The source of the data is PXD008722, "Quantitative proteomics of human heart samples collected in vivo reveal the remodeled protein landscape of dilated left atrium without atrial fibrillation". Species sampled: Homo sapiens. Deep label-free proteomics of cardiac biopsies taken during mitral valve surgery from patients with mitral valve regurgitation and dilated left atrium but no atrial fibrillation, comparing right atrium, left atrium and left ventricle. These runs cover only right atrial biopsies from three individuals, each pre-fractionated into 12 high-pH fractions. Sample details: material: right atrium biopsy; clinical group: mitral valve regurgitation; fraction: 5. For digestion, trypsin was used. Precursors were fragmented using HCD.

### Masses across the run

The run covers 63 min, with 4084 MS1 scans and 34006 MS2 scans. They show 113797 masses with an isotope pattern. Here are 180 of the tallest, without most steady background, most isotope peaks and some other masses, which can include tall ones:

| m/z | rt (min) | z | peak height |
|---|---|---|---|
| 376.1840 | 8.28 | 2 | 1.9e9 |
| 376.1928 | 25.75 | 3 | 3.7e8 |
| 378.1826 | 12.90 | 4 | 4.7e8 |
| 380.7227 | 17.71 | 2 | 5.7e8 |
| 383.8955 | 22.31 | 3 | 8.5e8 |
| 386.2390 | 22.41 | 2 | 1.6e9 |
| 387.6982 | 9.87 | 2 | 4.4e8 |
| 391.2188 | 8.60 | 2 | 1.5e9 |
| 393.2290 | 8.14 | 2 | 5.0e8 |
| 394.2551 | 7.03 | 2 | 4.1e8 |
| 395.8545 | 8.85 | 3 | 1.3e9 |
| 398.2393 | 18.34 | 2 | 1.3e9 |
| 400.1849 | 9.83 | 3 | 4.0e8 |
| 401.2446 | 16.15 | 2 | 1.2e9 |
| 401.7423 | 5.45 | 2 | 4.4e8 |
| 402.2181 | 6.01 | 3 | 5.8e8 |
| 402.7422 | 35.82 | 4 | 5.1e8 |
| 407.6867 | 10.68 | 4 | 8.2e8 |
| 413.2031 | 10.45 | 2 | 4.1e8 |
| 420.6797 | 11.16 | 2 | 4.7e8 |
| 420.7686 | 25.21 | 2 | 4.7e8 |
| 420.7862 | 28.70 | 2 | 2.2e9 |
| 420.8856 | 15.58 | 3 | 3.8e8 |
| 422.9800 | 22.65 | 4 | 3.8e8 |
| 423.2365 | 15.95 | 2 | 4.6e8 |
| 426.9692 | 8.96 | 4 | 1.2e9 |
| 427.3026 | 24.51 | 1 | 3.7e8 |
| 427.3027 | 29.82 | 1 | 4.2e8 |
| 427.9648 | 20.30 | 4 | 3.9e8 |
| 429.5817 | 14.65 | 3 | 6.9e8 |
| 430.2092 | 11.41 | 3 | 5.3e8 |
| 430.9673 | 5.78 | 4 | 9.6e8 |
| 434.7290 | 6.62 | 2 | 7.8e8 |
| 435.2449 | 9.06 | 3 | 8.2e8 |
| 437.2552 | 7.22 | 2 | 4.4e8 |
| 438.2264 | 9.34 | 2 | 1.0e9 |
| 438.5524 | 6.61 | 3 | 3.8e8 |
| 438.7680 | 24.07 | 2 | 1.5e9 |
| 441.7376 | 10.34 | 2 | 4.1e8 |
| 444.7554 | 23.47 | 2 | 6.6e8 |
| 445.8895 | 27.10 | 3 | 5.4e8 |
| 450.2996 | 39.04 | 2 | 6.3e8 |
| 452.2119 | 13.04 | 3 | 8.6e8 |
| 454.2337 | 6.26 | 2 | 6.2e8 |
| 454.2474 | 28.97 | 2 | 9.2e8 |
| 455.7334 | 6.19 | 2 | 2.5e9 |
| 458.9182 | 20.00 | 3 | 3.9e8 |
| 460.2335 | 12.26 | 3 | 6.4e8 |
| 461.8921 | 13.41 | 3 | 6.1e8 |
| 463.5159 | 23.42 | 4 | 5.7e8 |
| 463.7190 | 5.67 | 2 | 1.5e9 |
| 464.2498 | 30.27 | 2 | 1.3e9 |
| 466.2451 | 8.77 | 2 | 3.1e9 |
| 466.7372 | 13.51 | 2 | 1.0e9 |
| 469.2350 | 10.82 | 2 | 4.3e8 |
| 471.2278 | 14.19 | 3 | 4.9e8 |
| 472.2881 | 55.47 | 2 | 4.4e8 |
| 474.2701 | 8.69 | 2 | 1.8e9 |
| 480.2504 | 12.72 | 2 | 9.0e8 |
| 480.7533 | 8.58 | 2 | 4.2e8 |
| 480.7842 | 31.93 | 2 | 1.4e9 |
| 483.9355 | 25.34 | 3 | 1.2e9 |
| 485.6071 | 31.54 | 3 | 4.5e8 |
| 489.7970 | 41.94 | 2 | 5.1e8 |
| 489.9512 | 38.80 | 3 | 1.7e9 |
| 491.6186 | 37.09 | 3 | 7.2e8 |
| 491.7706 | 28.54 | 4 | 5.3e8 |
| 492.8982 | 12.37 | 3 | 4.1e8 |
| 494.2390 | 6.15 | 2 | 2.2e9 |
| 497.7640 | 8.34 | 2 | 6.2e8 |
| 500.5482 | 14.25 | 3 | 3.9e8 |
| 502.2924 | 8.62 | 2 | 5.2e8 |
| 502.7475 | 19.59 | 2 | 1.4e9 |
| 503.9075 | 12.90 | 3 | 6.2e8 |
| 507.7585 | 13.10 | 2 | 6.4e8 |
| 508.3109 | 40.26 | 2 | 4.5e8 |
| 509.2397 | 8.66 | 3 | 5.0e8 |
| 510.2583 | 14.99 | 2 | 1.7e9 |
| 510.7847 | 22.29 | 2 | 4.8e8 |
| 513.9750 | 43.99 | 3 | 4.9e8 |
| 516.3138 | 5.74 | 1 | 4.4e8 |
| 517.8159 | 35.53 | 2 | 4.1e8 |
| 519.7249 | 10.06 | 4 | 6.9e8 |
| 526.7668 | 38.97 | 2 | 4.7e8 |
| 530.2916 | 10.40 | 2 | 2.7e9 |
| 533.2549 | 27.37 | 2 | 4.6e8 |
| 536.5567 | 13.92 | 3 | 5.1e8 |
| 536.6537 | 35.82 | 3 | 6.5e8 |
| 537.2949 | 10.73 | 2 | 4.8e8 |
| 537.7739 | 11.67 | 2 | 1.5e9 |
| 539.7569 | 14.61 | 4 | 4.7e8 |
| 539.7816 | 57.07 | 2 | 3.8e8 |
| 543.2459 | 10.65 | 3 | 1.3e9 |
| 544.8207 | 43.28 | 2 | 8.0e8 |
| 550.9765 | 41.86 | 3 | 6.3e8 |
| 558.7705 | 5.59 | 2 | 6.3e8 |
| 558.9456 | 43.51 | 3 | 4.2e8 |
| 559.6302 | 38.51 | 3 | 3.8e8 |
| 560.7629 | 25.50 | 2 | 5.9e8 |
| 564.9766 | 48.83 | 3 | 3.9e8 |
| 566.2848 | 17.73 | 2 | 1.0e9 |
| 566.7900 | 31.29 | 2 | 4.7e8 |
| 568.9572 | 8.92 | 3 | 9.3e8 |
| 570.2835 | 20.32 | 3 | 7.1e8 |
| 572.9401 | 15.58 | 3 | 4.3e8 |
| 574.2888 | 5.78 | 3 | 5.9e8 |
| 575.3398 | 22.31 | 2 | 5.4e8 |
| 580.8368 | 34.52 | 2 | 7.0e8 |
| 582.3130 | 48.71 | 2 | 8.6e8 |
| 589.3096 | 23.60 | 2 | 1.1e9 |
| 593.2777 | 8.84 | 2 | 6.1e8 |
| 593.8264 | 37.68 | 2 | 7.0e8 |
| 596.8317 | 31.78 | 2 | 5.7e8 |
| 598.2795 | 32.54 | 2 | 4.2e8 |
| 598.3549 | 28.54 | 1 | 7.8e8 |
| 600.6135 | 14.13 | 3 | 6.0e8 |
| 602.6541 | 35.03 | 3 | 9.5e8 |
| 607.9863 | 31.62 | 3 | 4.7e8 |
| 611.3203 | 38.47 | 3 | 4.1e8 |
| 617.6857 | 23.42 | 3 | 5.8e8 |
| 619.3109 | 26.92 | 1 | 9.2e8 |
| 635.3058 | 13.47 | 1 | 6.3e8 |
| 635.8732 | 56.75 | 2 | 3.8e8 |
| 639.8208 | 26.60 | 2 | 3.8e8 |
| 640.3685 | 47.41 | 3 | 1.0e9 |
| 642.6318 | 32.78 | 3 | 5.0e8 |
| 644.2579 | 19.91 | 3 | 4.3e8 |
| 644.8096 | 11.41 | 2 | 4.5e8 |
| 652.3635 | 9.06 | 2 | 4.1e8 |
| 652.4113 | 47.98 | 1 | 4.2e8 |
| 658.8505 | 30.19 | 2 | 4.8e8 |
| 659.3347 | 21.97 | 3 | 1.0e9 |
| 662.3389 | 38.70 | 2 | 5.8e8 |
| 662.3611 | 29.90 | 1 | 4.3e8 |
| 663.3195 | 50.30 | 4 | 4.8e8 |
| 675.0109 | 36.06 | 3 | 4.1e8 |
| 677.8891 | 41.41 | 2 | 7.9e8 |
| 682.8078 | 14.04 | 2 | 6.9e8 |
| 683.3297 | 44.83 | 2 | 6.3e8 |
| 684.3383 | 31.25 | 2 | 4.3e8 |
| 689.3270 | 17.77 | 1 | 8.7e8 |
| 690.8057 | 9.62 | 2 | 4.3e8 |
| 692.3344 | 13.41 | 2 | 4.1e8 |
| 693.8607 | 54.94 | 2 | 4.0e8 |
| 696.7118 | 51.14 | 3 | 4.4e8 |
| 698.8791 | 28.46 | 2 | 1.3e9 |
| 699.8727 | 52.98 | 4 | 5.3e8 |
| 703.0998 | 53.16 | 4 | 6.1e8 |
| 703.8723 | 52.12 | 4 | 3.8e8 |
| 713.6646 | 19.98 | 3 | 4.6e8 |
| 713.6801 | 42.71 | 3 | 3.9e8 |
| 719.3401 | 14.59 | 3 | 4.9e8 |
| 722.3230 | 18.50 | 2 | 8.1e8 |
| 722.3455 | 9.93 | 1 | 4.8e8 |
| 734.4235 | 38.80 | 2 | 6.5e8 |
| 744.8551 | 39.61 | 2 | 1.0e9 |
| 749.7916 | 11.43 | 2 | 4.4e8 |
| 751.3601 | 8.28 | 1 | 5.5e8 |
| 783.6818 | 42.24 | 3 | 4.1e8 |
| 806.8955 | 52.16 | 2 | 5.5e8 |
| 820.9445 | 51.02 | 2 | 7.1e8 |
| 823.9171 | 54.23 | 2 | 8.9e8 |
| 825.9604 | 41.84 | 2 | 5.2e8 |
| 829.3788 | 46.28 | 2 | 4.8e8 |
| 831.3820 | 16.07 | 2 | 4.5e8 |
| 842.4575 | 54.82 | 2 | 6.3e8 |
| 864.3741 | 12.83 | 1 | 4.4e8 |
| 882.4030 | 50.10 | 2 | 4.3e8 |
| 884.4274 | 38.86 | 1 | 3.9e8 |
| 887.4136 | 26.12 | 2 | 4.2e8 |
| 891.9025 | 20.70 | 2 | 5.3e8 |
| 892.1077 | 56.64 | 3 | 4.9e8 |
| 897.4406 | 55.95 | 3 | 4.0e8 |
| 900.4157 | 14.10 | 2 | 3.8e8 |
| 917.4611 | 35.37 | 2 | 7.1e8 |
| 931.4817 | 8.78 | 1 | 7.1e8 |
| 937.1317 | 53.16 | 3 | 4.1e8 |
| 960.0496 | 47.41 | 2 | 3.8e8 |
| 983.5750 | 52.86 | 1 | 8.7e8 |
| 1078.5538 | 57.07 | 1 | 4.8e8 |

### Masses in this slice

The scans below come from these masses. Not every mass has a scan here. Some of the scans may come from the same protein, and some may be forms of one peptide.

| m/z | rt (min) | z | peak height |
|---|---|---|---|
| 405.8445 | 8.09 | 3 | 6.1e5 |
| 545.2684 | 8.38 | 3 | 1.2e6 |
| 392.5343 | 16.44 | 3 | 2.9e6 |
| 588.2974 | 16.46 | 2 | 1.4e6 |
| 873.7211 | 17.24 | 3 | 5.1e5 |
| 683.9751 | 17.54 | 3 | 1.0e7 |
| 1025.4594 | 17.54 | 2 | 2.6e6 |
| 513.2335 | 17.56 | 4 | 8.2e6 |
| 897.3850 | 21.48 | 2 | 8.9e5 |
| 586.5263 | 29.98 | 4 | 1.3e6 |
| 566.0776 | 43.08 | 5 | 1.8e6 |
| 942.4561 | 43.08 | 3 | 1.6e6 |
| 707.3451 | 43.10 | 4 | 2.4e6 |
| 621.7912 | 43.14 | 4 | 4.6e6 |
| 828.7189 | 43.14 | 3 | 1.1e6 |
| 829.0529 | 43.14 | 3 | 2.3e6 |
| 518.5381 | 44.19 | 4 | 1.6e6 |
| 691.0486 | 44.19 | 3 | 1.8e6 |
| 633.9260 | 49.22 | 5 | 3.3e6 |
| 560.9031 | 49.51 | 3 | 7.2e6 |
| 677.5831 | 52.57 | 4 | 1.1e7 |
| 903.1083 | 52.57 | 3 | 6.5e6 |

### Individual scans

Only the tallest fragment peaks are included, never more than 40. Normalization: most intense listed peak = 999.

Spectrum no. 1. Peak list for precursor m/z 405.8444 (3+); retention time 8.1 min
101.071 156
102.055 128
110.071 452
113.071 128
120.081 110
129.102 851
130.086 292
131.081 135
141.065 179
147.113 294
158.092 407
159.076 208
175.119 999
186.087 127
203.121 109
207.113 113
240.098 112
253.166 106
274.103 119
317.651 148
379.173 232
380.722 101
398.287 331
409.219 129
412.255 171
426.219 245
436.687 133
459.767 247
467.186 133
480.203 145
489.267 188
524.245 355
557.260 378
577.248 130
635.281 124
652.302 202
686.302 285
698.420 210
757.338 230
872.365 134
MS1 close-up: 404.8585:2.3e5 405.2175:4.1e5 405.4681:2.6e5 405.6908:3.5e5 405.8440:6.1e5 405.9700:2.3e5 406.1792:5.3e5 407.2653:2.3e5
Top candidate: NAASDAEMNHR, near certain
Protein: A-kinase anchor protein 13 (AKAP13, Q12802)
Explained peaks: 102.055 imm E, 110.071 imm H, 131.081 int AS-CO, 141.065 int AS-H2O, 158.092 a2, 159.076 int AS, 175.119 y1, 186.087 b2, 240.098 b3-NH3, 274.103 int ASD, 379.173 y6²⁺, 426.219 y3, 436.687 y7²⁺, 480.203 y8²⁺, 557.260 y4, 686.302 y5, 757.338 y6, 872.365 y7

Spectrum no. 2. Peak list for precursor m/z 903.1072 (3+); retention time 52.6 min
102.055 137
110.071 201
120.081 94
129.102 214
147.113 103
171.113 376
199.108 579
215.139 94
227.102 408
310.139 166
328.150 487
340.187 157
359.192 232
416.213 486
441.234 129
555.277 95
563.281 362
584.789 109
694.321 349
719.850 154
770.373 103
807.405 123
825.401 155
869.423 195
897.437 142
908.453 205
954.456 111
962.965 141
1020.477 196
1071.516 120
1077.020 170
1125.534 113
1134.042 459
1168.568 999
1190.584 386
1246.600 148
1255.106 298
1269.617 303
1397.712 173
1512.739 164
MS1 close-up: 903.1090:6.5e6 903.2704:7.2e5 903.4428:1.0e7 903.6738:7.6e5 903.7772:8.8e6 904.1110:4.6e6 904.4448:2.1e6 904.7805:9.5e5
Top candidate: TPELNLDQFHDKTPYTIMFGPDK, near certain
Protein: Calnexin (CANX, P27824)
Explained peaks: 102.055 imm E, 110.071 imm H, 120.081 imm F, 129.102 y1-H2O, 147.113 y1, 171.113 a2, 199.108 b2, 215.139 int TI, 227.102 int PE, 310.139 b3-H2O, 328.150 b3, 340.187 int PEL, 359.192 y3, 416.213 y4, 441.234 b4, 555.277 b5, 563.281 y5, 584.789 y10²⁺, 694.321 y6, 719.850 b12²⁺, 770.373 b13²⁺, 807.405 y7, 825.401 y14²⁺, 869.423 y22³⁺, 897.437 parent-NH3³⁺, 908.453 y8, 954.456 y16-NH3²⁺, 962.965 y16²⁺, 1020.477 y17²⁺, 1071.516 y9, 1077.020 y18²⁺, 1125.534 y19-NH3²⁺, 1134.042 y19²⁺, 1168.568 y10, 1190.584 y20²⁺, 1246.600 y21-NH3²⁺, 1255.106 y21²⁺, 1269.617 y11, 1397.712 y12, 1512.739 y13

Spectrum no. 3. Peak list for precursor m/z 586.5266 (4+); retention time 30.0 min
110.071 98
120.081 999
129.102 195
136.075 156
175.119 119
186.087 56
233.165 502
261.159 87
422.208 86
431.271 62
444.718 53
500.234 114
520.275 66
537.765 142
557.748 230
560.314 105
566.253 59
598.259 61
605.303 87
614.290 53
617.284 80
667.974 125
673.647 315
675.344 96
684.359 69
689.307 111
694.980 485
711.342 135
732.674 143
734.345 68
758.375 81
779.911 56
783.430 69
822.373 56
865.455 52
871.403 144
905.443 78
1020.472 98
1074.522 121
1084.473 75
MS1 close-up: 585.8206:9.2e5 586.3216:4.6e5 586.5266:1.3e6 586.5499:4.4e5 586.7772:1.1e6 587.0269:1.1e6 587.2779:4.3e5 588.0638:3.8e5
Top candidate: FLGLYRDEHQDFM[Oxidation]DEQKR, near certain
Protein: Small ribosomal subunit protein mS33 (MRPS33, Q9Y291)
Explained peaks: 110.071 imm H, 120.081 imm F, 136.075 imm Y, 175.119 y1, 233.165 a2, 261.159 b2, 560.314 y4, 598.259 y9-NH3²⁺, 675.344 y5, 694.980 y16³⁺, 732.674 y17³⁺, 758.375 y6-CH4SO, 822.373 y6, 865.455 b7, 905.443 y7-CH4SO, 1020.472 y8-CH4SO, 1084.473 y8

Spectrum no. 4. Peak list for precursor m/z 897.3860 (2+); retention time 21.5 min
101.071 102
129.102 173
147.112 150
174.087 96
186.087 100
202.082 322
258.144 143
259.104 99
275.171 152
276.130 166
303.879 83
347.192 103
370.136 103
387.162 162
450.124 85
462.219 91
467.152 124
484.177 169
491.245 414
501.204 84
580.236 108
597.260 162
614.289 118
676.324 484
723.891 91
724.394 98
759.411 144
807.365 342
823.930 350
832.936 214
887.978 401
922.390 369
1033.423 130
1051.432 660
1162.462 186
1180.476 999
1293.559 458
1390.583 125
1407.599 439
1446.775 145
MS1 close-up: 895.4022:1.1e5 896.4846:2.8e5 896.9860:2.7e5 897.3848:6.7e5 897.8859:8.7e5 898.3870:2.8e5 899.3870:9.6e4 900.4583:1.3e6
Top candidate: NSGQNLEEDMGQSEQK, near certain
Protein: GrpE protein homolog 1, mitochondrial (GRPEL1, Q9HAV7)
Explained peaks: 101.071 imm Q, 129.102 y1-H2O, 147.112 y1, 174.087 a2, 186.087 int GQ, 202.082 b2, 258.144 y2-NH3, 259.104 b3, 275.171 y2, 370.136 b4-NH3, 387.162 b4, 484.177 b5-NH3, 491.245 y4, 501.204 b5, 597.260 b6-NH3, 614.289 b6, 676.324 y6, 807.365 y7, 922.390 y8, 1033.423 y9-H2O, 1051.432 y9, 1162.462 y10-H2O, 1180.476 y10, 1293.559 y11, 1390.583 y12-NH3, 1407.599 y12

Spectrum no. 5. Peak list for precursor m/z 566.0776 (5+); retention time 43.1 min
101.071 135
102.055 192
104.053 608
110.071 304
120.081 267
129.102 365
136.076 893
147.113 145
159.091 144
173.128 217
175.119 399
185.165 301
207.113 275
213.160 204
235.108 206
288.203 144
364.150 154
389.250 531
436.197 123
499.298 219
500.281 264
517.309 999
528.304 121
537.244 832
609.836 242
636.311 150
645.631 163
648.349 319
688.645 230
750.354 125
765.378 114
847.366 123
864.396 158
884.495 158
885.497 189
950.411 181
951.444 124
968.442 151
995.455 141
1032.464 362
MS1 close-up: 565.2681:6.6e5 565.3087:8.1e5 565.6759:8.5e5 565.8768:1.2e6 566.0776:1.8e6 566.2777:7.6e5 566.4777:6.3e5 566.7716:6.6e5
Top candidate: KKETYDWYPNHHTYAELMQTLR via the M+2 peak, very likely
Protein: Small ribosomal subunit protein mS33 (MRPS33, Q9Y291)
Explained peaks: 101.071 imm Q, 102.055 imm E, 104.053 imm M, 110.071 imm H, 129.102 b2²⁺, 136.076 imm Y, 159.091 imm W, 175.119 y1, 207.113 int YA-CO, 235.108 int YA, 288.203 y2, 364.150 int YAE, 389.250 y3, 499.298 y4-H2O, 500.281 y4-NH3, 517.309 y4, 645.631 b15³⁺, 648.349 y5, 688.645 b16³⁺, 765.378 b6, 1032.464 b16²⁺

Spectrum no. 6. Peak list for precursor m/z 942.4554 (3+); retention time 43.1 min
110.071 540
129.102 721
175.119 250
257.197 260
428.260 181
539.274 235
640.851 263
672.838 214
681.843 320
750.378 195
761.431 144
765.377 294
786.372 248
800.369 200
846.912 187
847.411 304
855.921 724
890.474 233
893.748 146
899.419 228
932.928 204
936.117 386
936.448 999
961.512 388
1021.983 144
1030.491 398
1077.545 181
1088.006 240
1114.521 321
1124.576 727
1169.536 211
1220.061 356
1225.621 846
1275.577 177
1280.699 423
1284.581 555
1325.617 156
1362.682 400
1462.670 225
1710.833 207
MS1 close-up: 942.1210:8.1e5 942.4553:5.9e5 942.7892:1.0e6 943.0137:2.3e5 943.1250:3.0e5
Top candidate: KKETYDWYPNHHTYAELMQTLR via the M+1 peak, near certain
Protein: Small ribosomal subunit protein mS33 (MRPS33, Q9Y291)
Explained peaks: 110.071 imm H, 129.102 b2²⁺, 175.119 y1, 257.197 b2, 672.838 y11-H2O²⁺, 681.843 y11²⁺, 750.378 y12²⁺, 761.431 y6, 765.377 b6, 800.369 b12²⁺, 846.912 y14-H2O²⁺, 847.411 y14-NH3²⁺, 855.921 y14²⁺, 890.474 y7, 899.419 y21³⁺, 936.117 parent-H2O³⁺, 936.448 parent-NH3³⁺, 961.512 y8, 1021.983 y16-NH3²⁺, 1030.491 y16²⁺, 1088.006 y17²⁺, 1114.521 b8, 1124.576 y9, 1169.536 y18²⁺, 1220.061 y19²⁺, 1225.621 y10, 1275.577 y20-H2O²⁺, 1284.581 y20²⁺, 1325.617 b10, 1362.682 y11, 1462.670 b11, 1710.833 y14

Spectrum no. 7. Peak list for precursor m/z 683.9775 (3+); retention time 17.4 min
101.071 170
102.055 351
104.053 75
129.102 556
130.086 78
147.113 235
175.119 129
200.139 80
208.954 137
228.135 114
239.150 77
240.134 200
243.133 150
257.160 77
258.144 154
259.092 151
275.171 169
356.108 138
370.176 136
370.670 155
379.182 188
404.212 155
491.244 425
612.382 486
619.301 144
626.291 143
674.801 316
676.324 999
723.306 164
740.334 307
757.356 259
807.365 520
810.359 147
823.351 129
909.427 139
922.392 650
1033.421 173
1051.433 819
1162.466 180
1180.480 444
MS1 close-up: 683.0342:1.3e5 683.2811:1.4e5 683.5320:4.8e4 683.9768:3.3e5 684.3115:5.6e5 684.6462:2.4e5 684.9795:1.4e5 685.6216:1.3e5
Relative to scan 4, this peptide measures about 256.15 Da heavier. Recurring here: scan 4's y1, y2, y4, y6, y7, y8, y9 and y10. Shifted by that mass: that scan's b5 to 757.356 (b7 here).
Top candidate: QKNSGQNLEEDMGQSEQK, near certain
Protein: GrpE protein homolog 1, mitochondrial (GRPEL1, Q9HAV7)
Explained peaks: 101.071 a1, 102.055 imm E, 104.053 imm M, 129.102 y1-H2O, 130.086 y1-NH3, 147.113 y1, 200.139 int NL-CO, 228.135 int NL, 239.150 b2-H2O, 240.134 b2-NH3, 243.133 int LE, 257.160 b2, 258.144 y2-NH3, 259.092 int EE, 275.171 y2, 370.176 b7-H2O²⁺, 370.670 b7-NH3²⁺, 379.182 b7²⁺, 404.212 y3, 491.244 y4, 619.301 y5, 626.291 b6-NH3, 676.324 y6, 740.334 b7-NH3, 757.356 b7, 807.365 y7, 922.392 y8, 1033.421 y9-H2O, 1051.433 y9, 1162.466 y10-H2O, 1180.480 y10

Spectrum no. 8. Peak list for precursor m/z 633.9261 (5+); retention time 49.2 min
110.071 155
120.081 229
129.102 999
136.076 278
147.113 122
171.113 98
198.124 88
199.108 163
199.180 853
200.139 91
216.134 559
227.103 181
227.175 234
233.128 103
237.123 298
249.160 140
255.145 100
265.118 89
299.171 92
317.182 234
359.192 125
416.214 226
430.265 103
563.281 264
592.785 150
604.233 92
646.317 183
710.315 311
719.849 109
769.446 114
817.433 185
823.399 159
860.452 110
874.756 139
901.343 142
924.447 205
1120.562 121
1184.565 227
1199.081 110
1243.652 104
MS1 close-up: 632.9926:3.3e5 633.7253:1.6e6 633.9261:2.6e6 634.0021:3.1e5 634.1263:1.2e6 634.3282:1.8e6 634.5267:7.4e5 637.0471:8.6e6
Top candidate: LLSKTPELNLDQFHDKTPYTIM[Oxidation]FGPDK via the M+1 peak, very likely
Protein: Calnexin (CANX, P27824)
Explained peaks: 110.071 imm H, 120.081 imm F, 129.102 y1-H2O, 136.076 imm Y, 147.113 y1, 171.113 int TP-CO, 198.124 int SK-H2O, 199.108 int TP, 199.180 a2, 216.134 int SK, 227.103 int PE, 227.175 b2, 237.123 int YT-CO, 265.118 int YT, 299.171 int SKT-H2O, 317.182 int SKT, 359.192 y3, 416.214 y4, 430.265 int LSKT, 563.281 y5, 592.785 y10²⁺, 646.317 y6-CH4SO, 710.315 y6, 769.446 b7, 823.399 y7, 860.452 y8-CH4SO, 874.756 y22³⁺, 924.447 y8, 1120.562 y10-CH4SO, 1184.565 y10

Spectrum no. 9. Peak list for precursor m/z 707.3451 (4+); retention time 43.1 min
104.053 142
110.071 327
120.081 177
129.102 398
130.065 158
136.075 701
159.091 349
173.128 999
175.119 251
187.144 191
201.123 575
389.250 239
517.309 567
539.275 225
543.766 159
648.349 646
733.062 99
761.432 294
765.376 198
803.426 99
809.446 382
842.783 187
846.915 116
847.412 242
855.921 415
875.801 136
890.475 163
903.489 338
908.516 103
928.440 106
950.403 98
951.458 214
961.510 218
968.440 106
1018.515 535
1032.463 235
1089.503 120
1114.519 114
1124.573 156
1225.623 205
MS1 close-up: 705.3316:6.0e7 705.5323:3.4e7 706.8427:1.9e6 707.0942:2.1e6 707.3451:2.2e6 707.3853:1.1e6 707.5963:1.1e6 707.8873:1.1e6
Top candidate: KKETYDWYPNHHTYAELMQTLR via the M+2 peak, near certain
Protein: Small ribosomal subunit protein mS33 (MRPS33, Q9Y291)
Explained peaks: 104.053 imm M, 110.071 imm H, 129.102 b2²⁺, 136.075 imm Y, 159.091 imm W, 175.119 y1, 389.250 y3, 517.309 y4, 648.349 y5, 761.432 y6, 765.376 b6, 846.915 y14-H2O²⁺, 847.412 y14-NH3²⁺, 855.921 y14²⁺, 890.475 y7, 928.440 y15-H2O²⁺, 951.458 b7, 961.510 y8, 1032.463 b16²⁺, 1114.519 b8, 1124.573 y9, 1225.623 y10

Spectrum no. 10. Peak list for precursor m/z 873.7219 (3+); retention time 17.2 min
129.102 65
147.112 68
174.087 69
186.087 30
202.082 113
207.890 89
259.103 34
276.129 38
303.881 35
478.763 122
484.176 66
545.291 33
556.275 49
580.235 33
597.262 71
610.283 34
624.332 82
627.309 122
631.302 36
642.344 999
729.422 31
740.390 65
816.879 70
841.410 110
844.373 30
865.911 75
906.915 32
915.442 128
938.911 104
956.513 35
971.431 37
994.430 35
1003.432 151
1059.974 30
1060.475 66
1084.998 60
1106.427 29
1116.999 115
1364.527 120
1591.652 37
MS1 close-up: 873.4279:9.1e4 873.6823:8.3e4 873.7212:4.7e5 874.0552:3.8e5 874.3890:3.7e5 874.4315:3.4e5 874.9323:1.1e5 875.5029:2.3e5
Relative to scan 4, this peptide measures about 825.39 Da heavier. The peaks in common include scan 4's b2, b3 and y1.
Top candidate: NSGQNLEEDM[Oxidation]GQSEQKADPPATEK, very likely
Protein: GrpE protein homolog 1, mitochondrial (GRPEL1, Q9HAV7)
Explained peaks: 129.102 y1-H2O, 147.112 y1, 174.087 a2, 186.087 int GQ, 202.082 b2, 259.103 b3, 484.176 b5-NH3, 545.291 y5, 597.262 b6-NH3, 624.332 y6-H2O, 642.344 y6, 816.879 y15²⁺, 906.915 y17-CH4SO²⁺, 938.911 y17²⁺, 956.513 y9, 971.431 y18-CH4SO²⁺, 994.430 y18-H2O²⁺, 1003.432 y18²⁺, 1059.974 y19²⁺, 1060.475 y19²⁺ iso1, 1084.998 y20-CH4SO²⁺, 1116.999 y20²⁺

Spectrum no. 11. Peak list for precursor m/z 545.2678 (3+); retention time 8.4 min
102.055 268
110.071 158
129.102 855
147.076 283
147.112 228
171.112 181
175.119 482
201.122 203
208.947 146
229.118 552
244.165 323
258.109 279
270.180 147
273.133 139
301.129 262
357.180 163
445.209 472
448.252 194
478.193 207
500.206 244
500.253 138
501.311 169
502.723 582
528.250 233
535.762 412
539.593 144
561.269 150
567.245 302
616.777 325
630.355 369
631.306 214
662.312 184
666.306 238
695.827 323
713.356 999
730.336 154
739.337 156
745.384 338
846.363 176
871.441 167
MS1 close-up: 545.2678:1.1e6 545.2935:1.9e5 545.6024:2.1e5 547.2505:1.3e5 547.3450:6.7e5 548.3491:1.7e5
Top candidate: SREGSRTDDEVVQR, near certain
Protein: Endoplasmin (HSP90B1, P14625)
Explained peaks: 102.055 imm E, 175.119 y1, 445.209 b8²⁺, 500.206 b5-NH3, 501.311 y4, 502.723 b9²⁺, 539.593 parent-NH3³⁺, 567.245 b10²⁺, 616.777 b11²⁺, 630.355 y5, 631.306 y11²⁺, 666.306 b12²⁺, 695.827 y12²⁺, 730.336 b13²⁺, 745.384 y6

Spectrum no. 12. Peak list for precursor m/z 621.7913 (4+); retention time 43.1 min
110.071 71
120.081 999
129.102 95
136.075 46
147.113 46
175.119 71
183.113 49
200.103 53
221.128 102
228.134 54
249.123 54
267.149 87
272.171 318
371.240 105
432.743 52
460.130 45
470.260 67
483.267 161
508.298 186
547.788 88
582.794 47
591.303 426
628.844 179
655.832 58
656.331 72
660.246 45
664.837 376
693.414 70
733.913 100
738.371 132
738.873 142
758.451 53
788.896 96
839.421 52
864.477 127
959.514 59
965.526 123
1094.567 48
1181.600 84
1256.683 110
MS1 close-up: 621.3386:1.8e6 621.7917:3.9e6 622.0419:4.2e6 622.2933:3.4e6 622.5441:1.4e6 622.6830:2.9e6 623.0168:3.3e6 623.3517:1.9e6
Top candidate: INDDDSFTTFFSETGNGKHVPR, near certain
Protein: Tubulin alpha-8 chain (TUBA8, Q9NY65)
Explained peaks: 110.071 imm H, 120.081 imm F, 175.119 y1, 221.128 int FT-CO, 228.134 b2, 249.123 int FT, 272.171 y2, 371.240 y3, 432.743 y8²⁺, 460.130 int NDDD, 483.267 y9²⁺, 508.298 y4, 547.788 y10²⁺, 582.794 y11-NH3²⁺, 591.303 y11²⁺, 655.832 y12-H2O²⁺, 656.331 y12-NH3²⁺, 660.246 b6, 664.837 y12²⁺, 693.414 y6, 738.371 y13²⁺, 738.873 y13²⁺ iso1, 788.896 y14²⁺, 839.421 y15²⁺, 864.477 y8, 965.526 y9, 1094.567 y10, 1181.600 y11

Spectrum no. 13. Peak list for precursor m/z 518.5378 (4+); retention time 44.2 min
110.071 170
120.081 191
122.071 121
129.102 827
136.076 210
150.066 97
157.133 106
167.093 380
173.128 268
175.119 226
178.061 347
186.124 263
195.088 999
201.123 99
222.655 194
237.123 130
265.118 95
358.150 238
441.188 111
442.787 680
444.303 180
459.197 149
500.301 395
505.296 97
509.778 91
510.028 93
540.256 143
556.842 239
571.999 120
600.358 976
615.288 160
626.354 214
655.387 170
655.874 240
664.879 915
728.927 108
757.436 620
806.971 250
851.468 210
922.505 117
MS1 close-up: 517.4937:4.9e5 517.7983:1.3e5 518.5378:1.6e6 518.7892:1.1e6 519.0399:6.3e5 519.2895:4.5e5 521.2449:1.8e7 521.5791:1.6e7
Top candidate: GHYTVGKESIDLVLDRIR, near certain
Protein: Tubulin alpha-8 chain (TUBA8, Q9NY65)
Explained peaks: 110.071 imm H, 136.076 imm Y, 167.093 a2, 173.128 int TV-CO, 175.119 y1, 186.124 int GK, 195.088 b2, 201.123 int TV, 222.655 y3²⁺, 237.123 int YT-CO, 265.118 int YT, 358.150 b3, 441.188 b4-H2O, 442.787 y7²⁺, 444.303 y3, 459.197 b4, 500.301 y8²⁺, 505.296 y13³⁺, 540.256 b5-H2O, 556.842 y9²⁺, 571.999 y15³⁺, 600.358 y10²⁺, 615.288 b6, 626.354 y16³⁺, 655.387 y5-NH3, 655.874 y11-H2O²⁺, 664.879 y11²⁺, 728.927 y12²⁺, 757.436 y13²⁺, 806.971 y14²⁺

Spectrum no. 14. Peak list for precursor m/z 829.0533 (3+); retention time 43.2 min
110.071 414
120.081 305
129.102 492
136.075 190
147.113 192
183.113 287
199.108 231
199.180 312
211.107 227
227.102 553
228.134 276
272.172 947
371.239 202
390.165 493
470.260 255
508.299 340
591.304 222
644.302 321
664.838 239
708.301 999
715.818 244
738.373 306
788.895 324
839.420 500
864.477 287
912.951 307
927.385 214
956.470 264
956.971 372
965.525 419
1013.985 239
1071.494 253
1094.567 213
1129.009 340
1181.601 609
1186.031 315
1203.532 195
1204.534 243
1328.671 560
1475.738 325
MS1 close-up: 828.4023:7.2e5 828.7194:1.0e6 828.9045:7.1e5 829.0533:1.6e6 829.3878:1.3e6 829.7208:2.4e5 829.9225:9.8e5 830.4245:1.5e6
Top candidate: INDDDSFTTFFSETGNGKHVPR via the M+1 peak, near certain
Protein: Tubulin alpha-8 chain (TUBA8, Q9NY65)
Explained peaks: 110.071 imm H, 120.081 imm F, 211.107 b2-NH3, 228.134 b2, 272.172 y2, 371.239 y3, 508.299 y4, 591.304 y11²⁺, 664.838 y12²⁺, 738.373 y13²⁺, 788.895 y14²⁺, 839.420 y15²⁺, 864.477 y8, 912.951 y16²⁺, 956.470 y17²⁺, 956.971 y17²⁺ iso1, 965.525 y9, 1013.985 y18²⁺, 1071.494 y19²⁺, 1094.567 y10, 1129.009 y20²⁺, 1181.601 y11, 1186.031 y21²⁺, 1328.671 y12, 1475.738 y13

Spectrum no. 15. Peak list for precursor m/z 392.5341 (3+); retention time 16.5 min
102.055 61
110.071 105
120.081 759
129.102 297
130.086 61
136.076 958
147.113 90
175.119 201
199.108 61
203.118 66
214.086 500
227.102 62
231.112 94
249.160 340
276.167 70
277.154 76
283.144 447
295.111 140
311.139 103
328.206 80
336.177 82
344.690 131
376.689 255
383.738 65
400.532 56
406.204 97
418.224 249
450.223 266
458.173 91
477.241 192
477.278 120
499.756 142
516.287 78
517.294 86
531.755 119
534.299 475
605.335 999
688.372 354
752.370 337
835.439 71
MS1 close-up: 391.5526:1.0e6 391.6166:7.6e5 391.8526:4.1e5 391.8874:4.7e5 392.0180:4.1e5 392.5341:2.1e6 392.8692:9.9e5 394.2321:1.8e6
Top candidate: IYFM[Oxidation]AGSSRK, near certain
Protein: Endoplasmin (HSP90B1, P14625)
Explained peaks: 120.081 imm F, 129.102 y1-H2O, 130.086 y1-NH3, 136.076 imm Y, 147.113 y1, 249.160 a2, 277.154 b2, 283.144 int YF-CO, 295.111 int FM[Oxidation], 311.139 int YF, 344.690 y7-CH4SO²⁺, 376.689 y7²⁺, 418.224 y8-CH4SO²⁺, 450.223 y8²⁺, 458.173 int YFM[Oxidation], 477.278 y4, 499.756 y9-CH4SO²⁺, 516.287 y5-H2O, 531.755 y9²⁺, 534.299 y5, 605.335 y6, 688.372 y7-CH4SO, 752.370 y7, 835.439 y8-CH4SO

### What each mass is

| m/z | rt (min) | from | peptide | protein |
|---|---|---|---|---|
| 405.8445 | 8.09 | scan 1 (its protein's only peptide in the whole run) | NAASDAEMNHR | AKAP13 (rests on one peptide) |
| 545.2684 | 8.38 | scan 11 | SREGSRTDDEVVQR | HSP90B1 |
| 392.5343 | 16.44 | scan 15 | IYFM[Oxidation]AGSSRK | HSP90B1 |
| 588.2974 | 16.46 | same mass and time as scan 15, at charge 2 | IYFM[Oxidation]AGSSRK | HSP90B1 |
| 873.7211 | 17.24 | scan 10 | NSGQNLEEDM[Oxidation]GQSEQKADPPATEK | GRPEL1 |
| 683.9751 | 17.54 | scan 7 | QKNSGQNLEEDMGQSEQK | GRPEL1 |
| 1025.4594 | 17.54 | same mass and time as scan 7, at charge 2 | QKNSGQNLEEDMGQSEQK | GRPEL1 |
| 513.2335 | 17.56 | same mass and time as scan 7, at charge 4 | QKNSGQNLEEDMGQSEQK | GRPEL1 |
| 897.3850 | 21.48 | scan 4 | NSGQNLEEDMGQSEQK | GRPEL1 |
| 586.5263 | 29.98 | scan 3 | FLGLYRDEHQDFM[Oxidation]DEQKR | MRPS33 |
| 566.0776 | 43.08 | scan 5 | KKETYDWYPNHHTYAELMQTLR via the M+2 peak | MRPS33 |
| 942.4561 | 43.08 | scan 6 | KKETYDWYPNHHTYAELMQTLR via the M+1 peak | MRPS33 |
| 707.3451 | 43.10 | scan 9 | KKETYDWYPNHHTYAELMQTLR via the M+2 peak | MRPS33 |
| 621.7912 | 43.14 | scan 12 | INDDDSFTTFFSETGNGKHVPR | TUBA8 |
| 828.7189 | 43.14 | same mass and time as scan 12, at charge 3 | INDDDSFTTFFSETGNGKHVPR | TUBA8 |
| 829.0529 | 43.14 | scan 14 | INDDDSFTTFFSETGNGKHVPR via the M+1 peak | TUBA8 |
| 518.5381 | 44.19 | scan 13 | GHYTVGKESIDLVLDRIR | TUBA8 |
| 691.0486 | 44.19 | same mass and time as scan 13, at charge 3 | GHYTVGKESIDLVLDRIR | TUBA8 |
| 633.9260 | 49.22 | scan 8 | LLSKTPELNLDQFHDKTPYTIM[Oxidation]FGPDK via the M+1 peak | CANX |
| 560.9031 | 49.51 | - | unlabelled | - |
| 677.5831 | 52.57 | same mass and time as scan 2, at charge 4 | TPELNLDQFHDKTPYTIMFGPDK | CANX |
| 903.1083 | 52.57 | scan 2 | TPELNLDQFHDKTPYTIMFGPDK | CANX |

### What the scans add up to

- Scans 2 and 8: 2 peptides of Calnexin (CANX, P27824). These scans cover residues 167-193 of its 592 residues.
- Scans 3, 5, 6 and 9: 2 peptides of Small ribosomal subunit protein mS33 (MRPS33, Q9Y291). These scans cover residues 45-84 of its 106 residues.
- Scans 4, 7 and 10: 3 peptides of GrpE protein homolog 1, mitochondrial (GRPEL1, Q9HAV7). These scans cover residues 33-58 of its 217 residues.
- Scans 11 and 15: 2 peptides of Endoplasmin (HSP90B1, P14625). These scans cover residues 38-51 and 538-547 of its 803 residues.
- Scans 12, 13 and 14: 2 peptides of Tubulin alpha-8 chain (TUBA8, Q9NY65). These scans cover residues 43-64 and 106-123 of its 449 residues.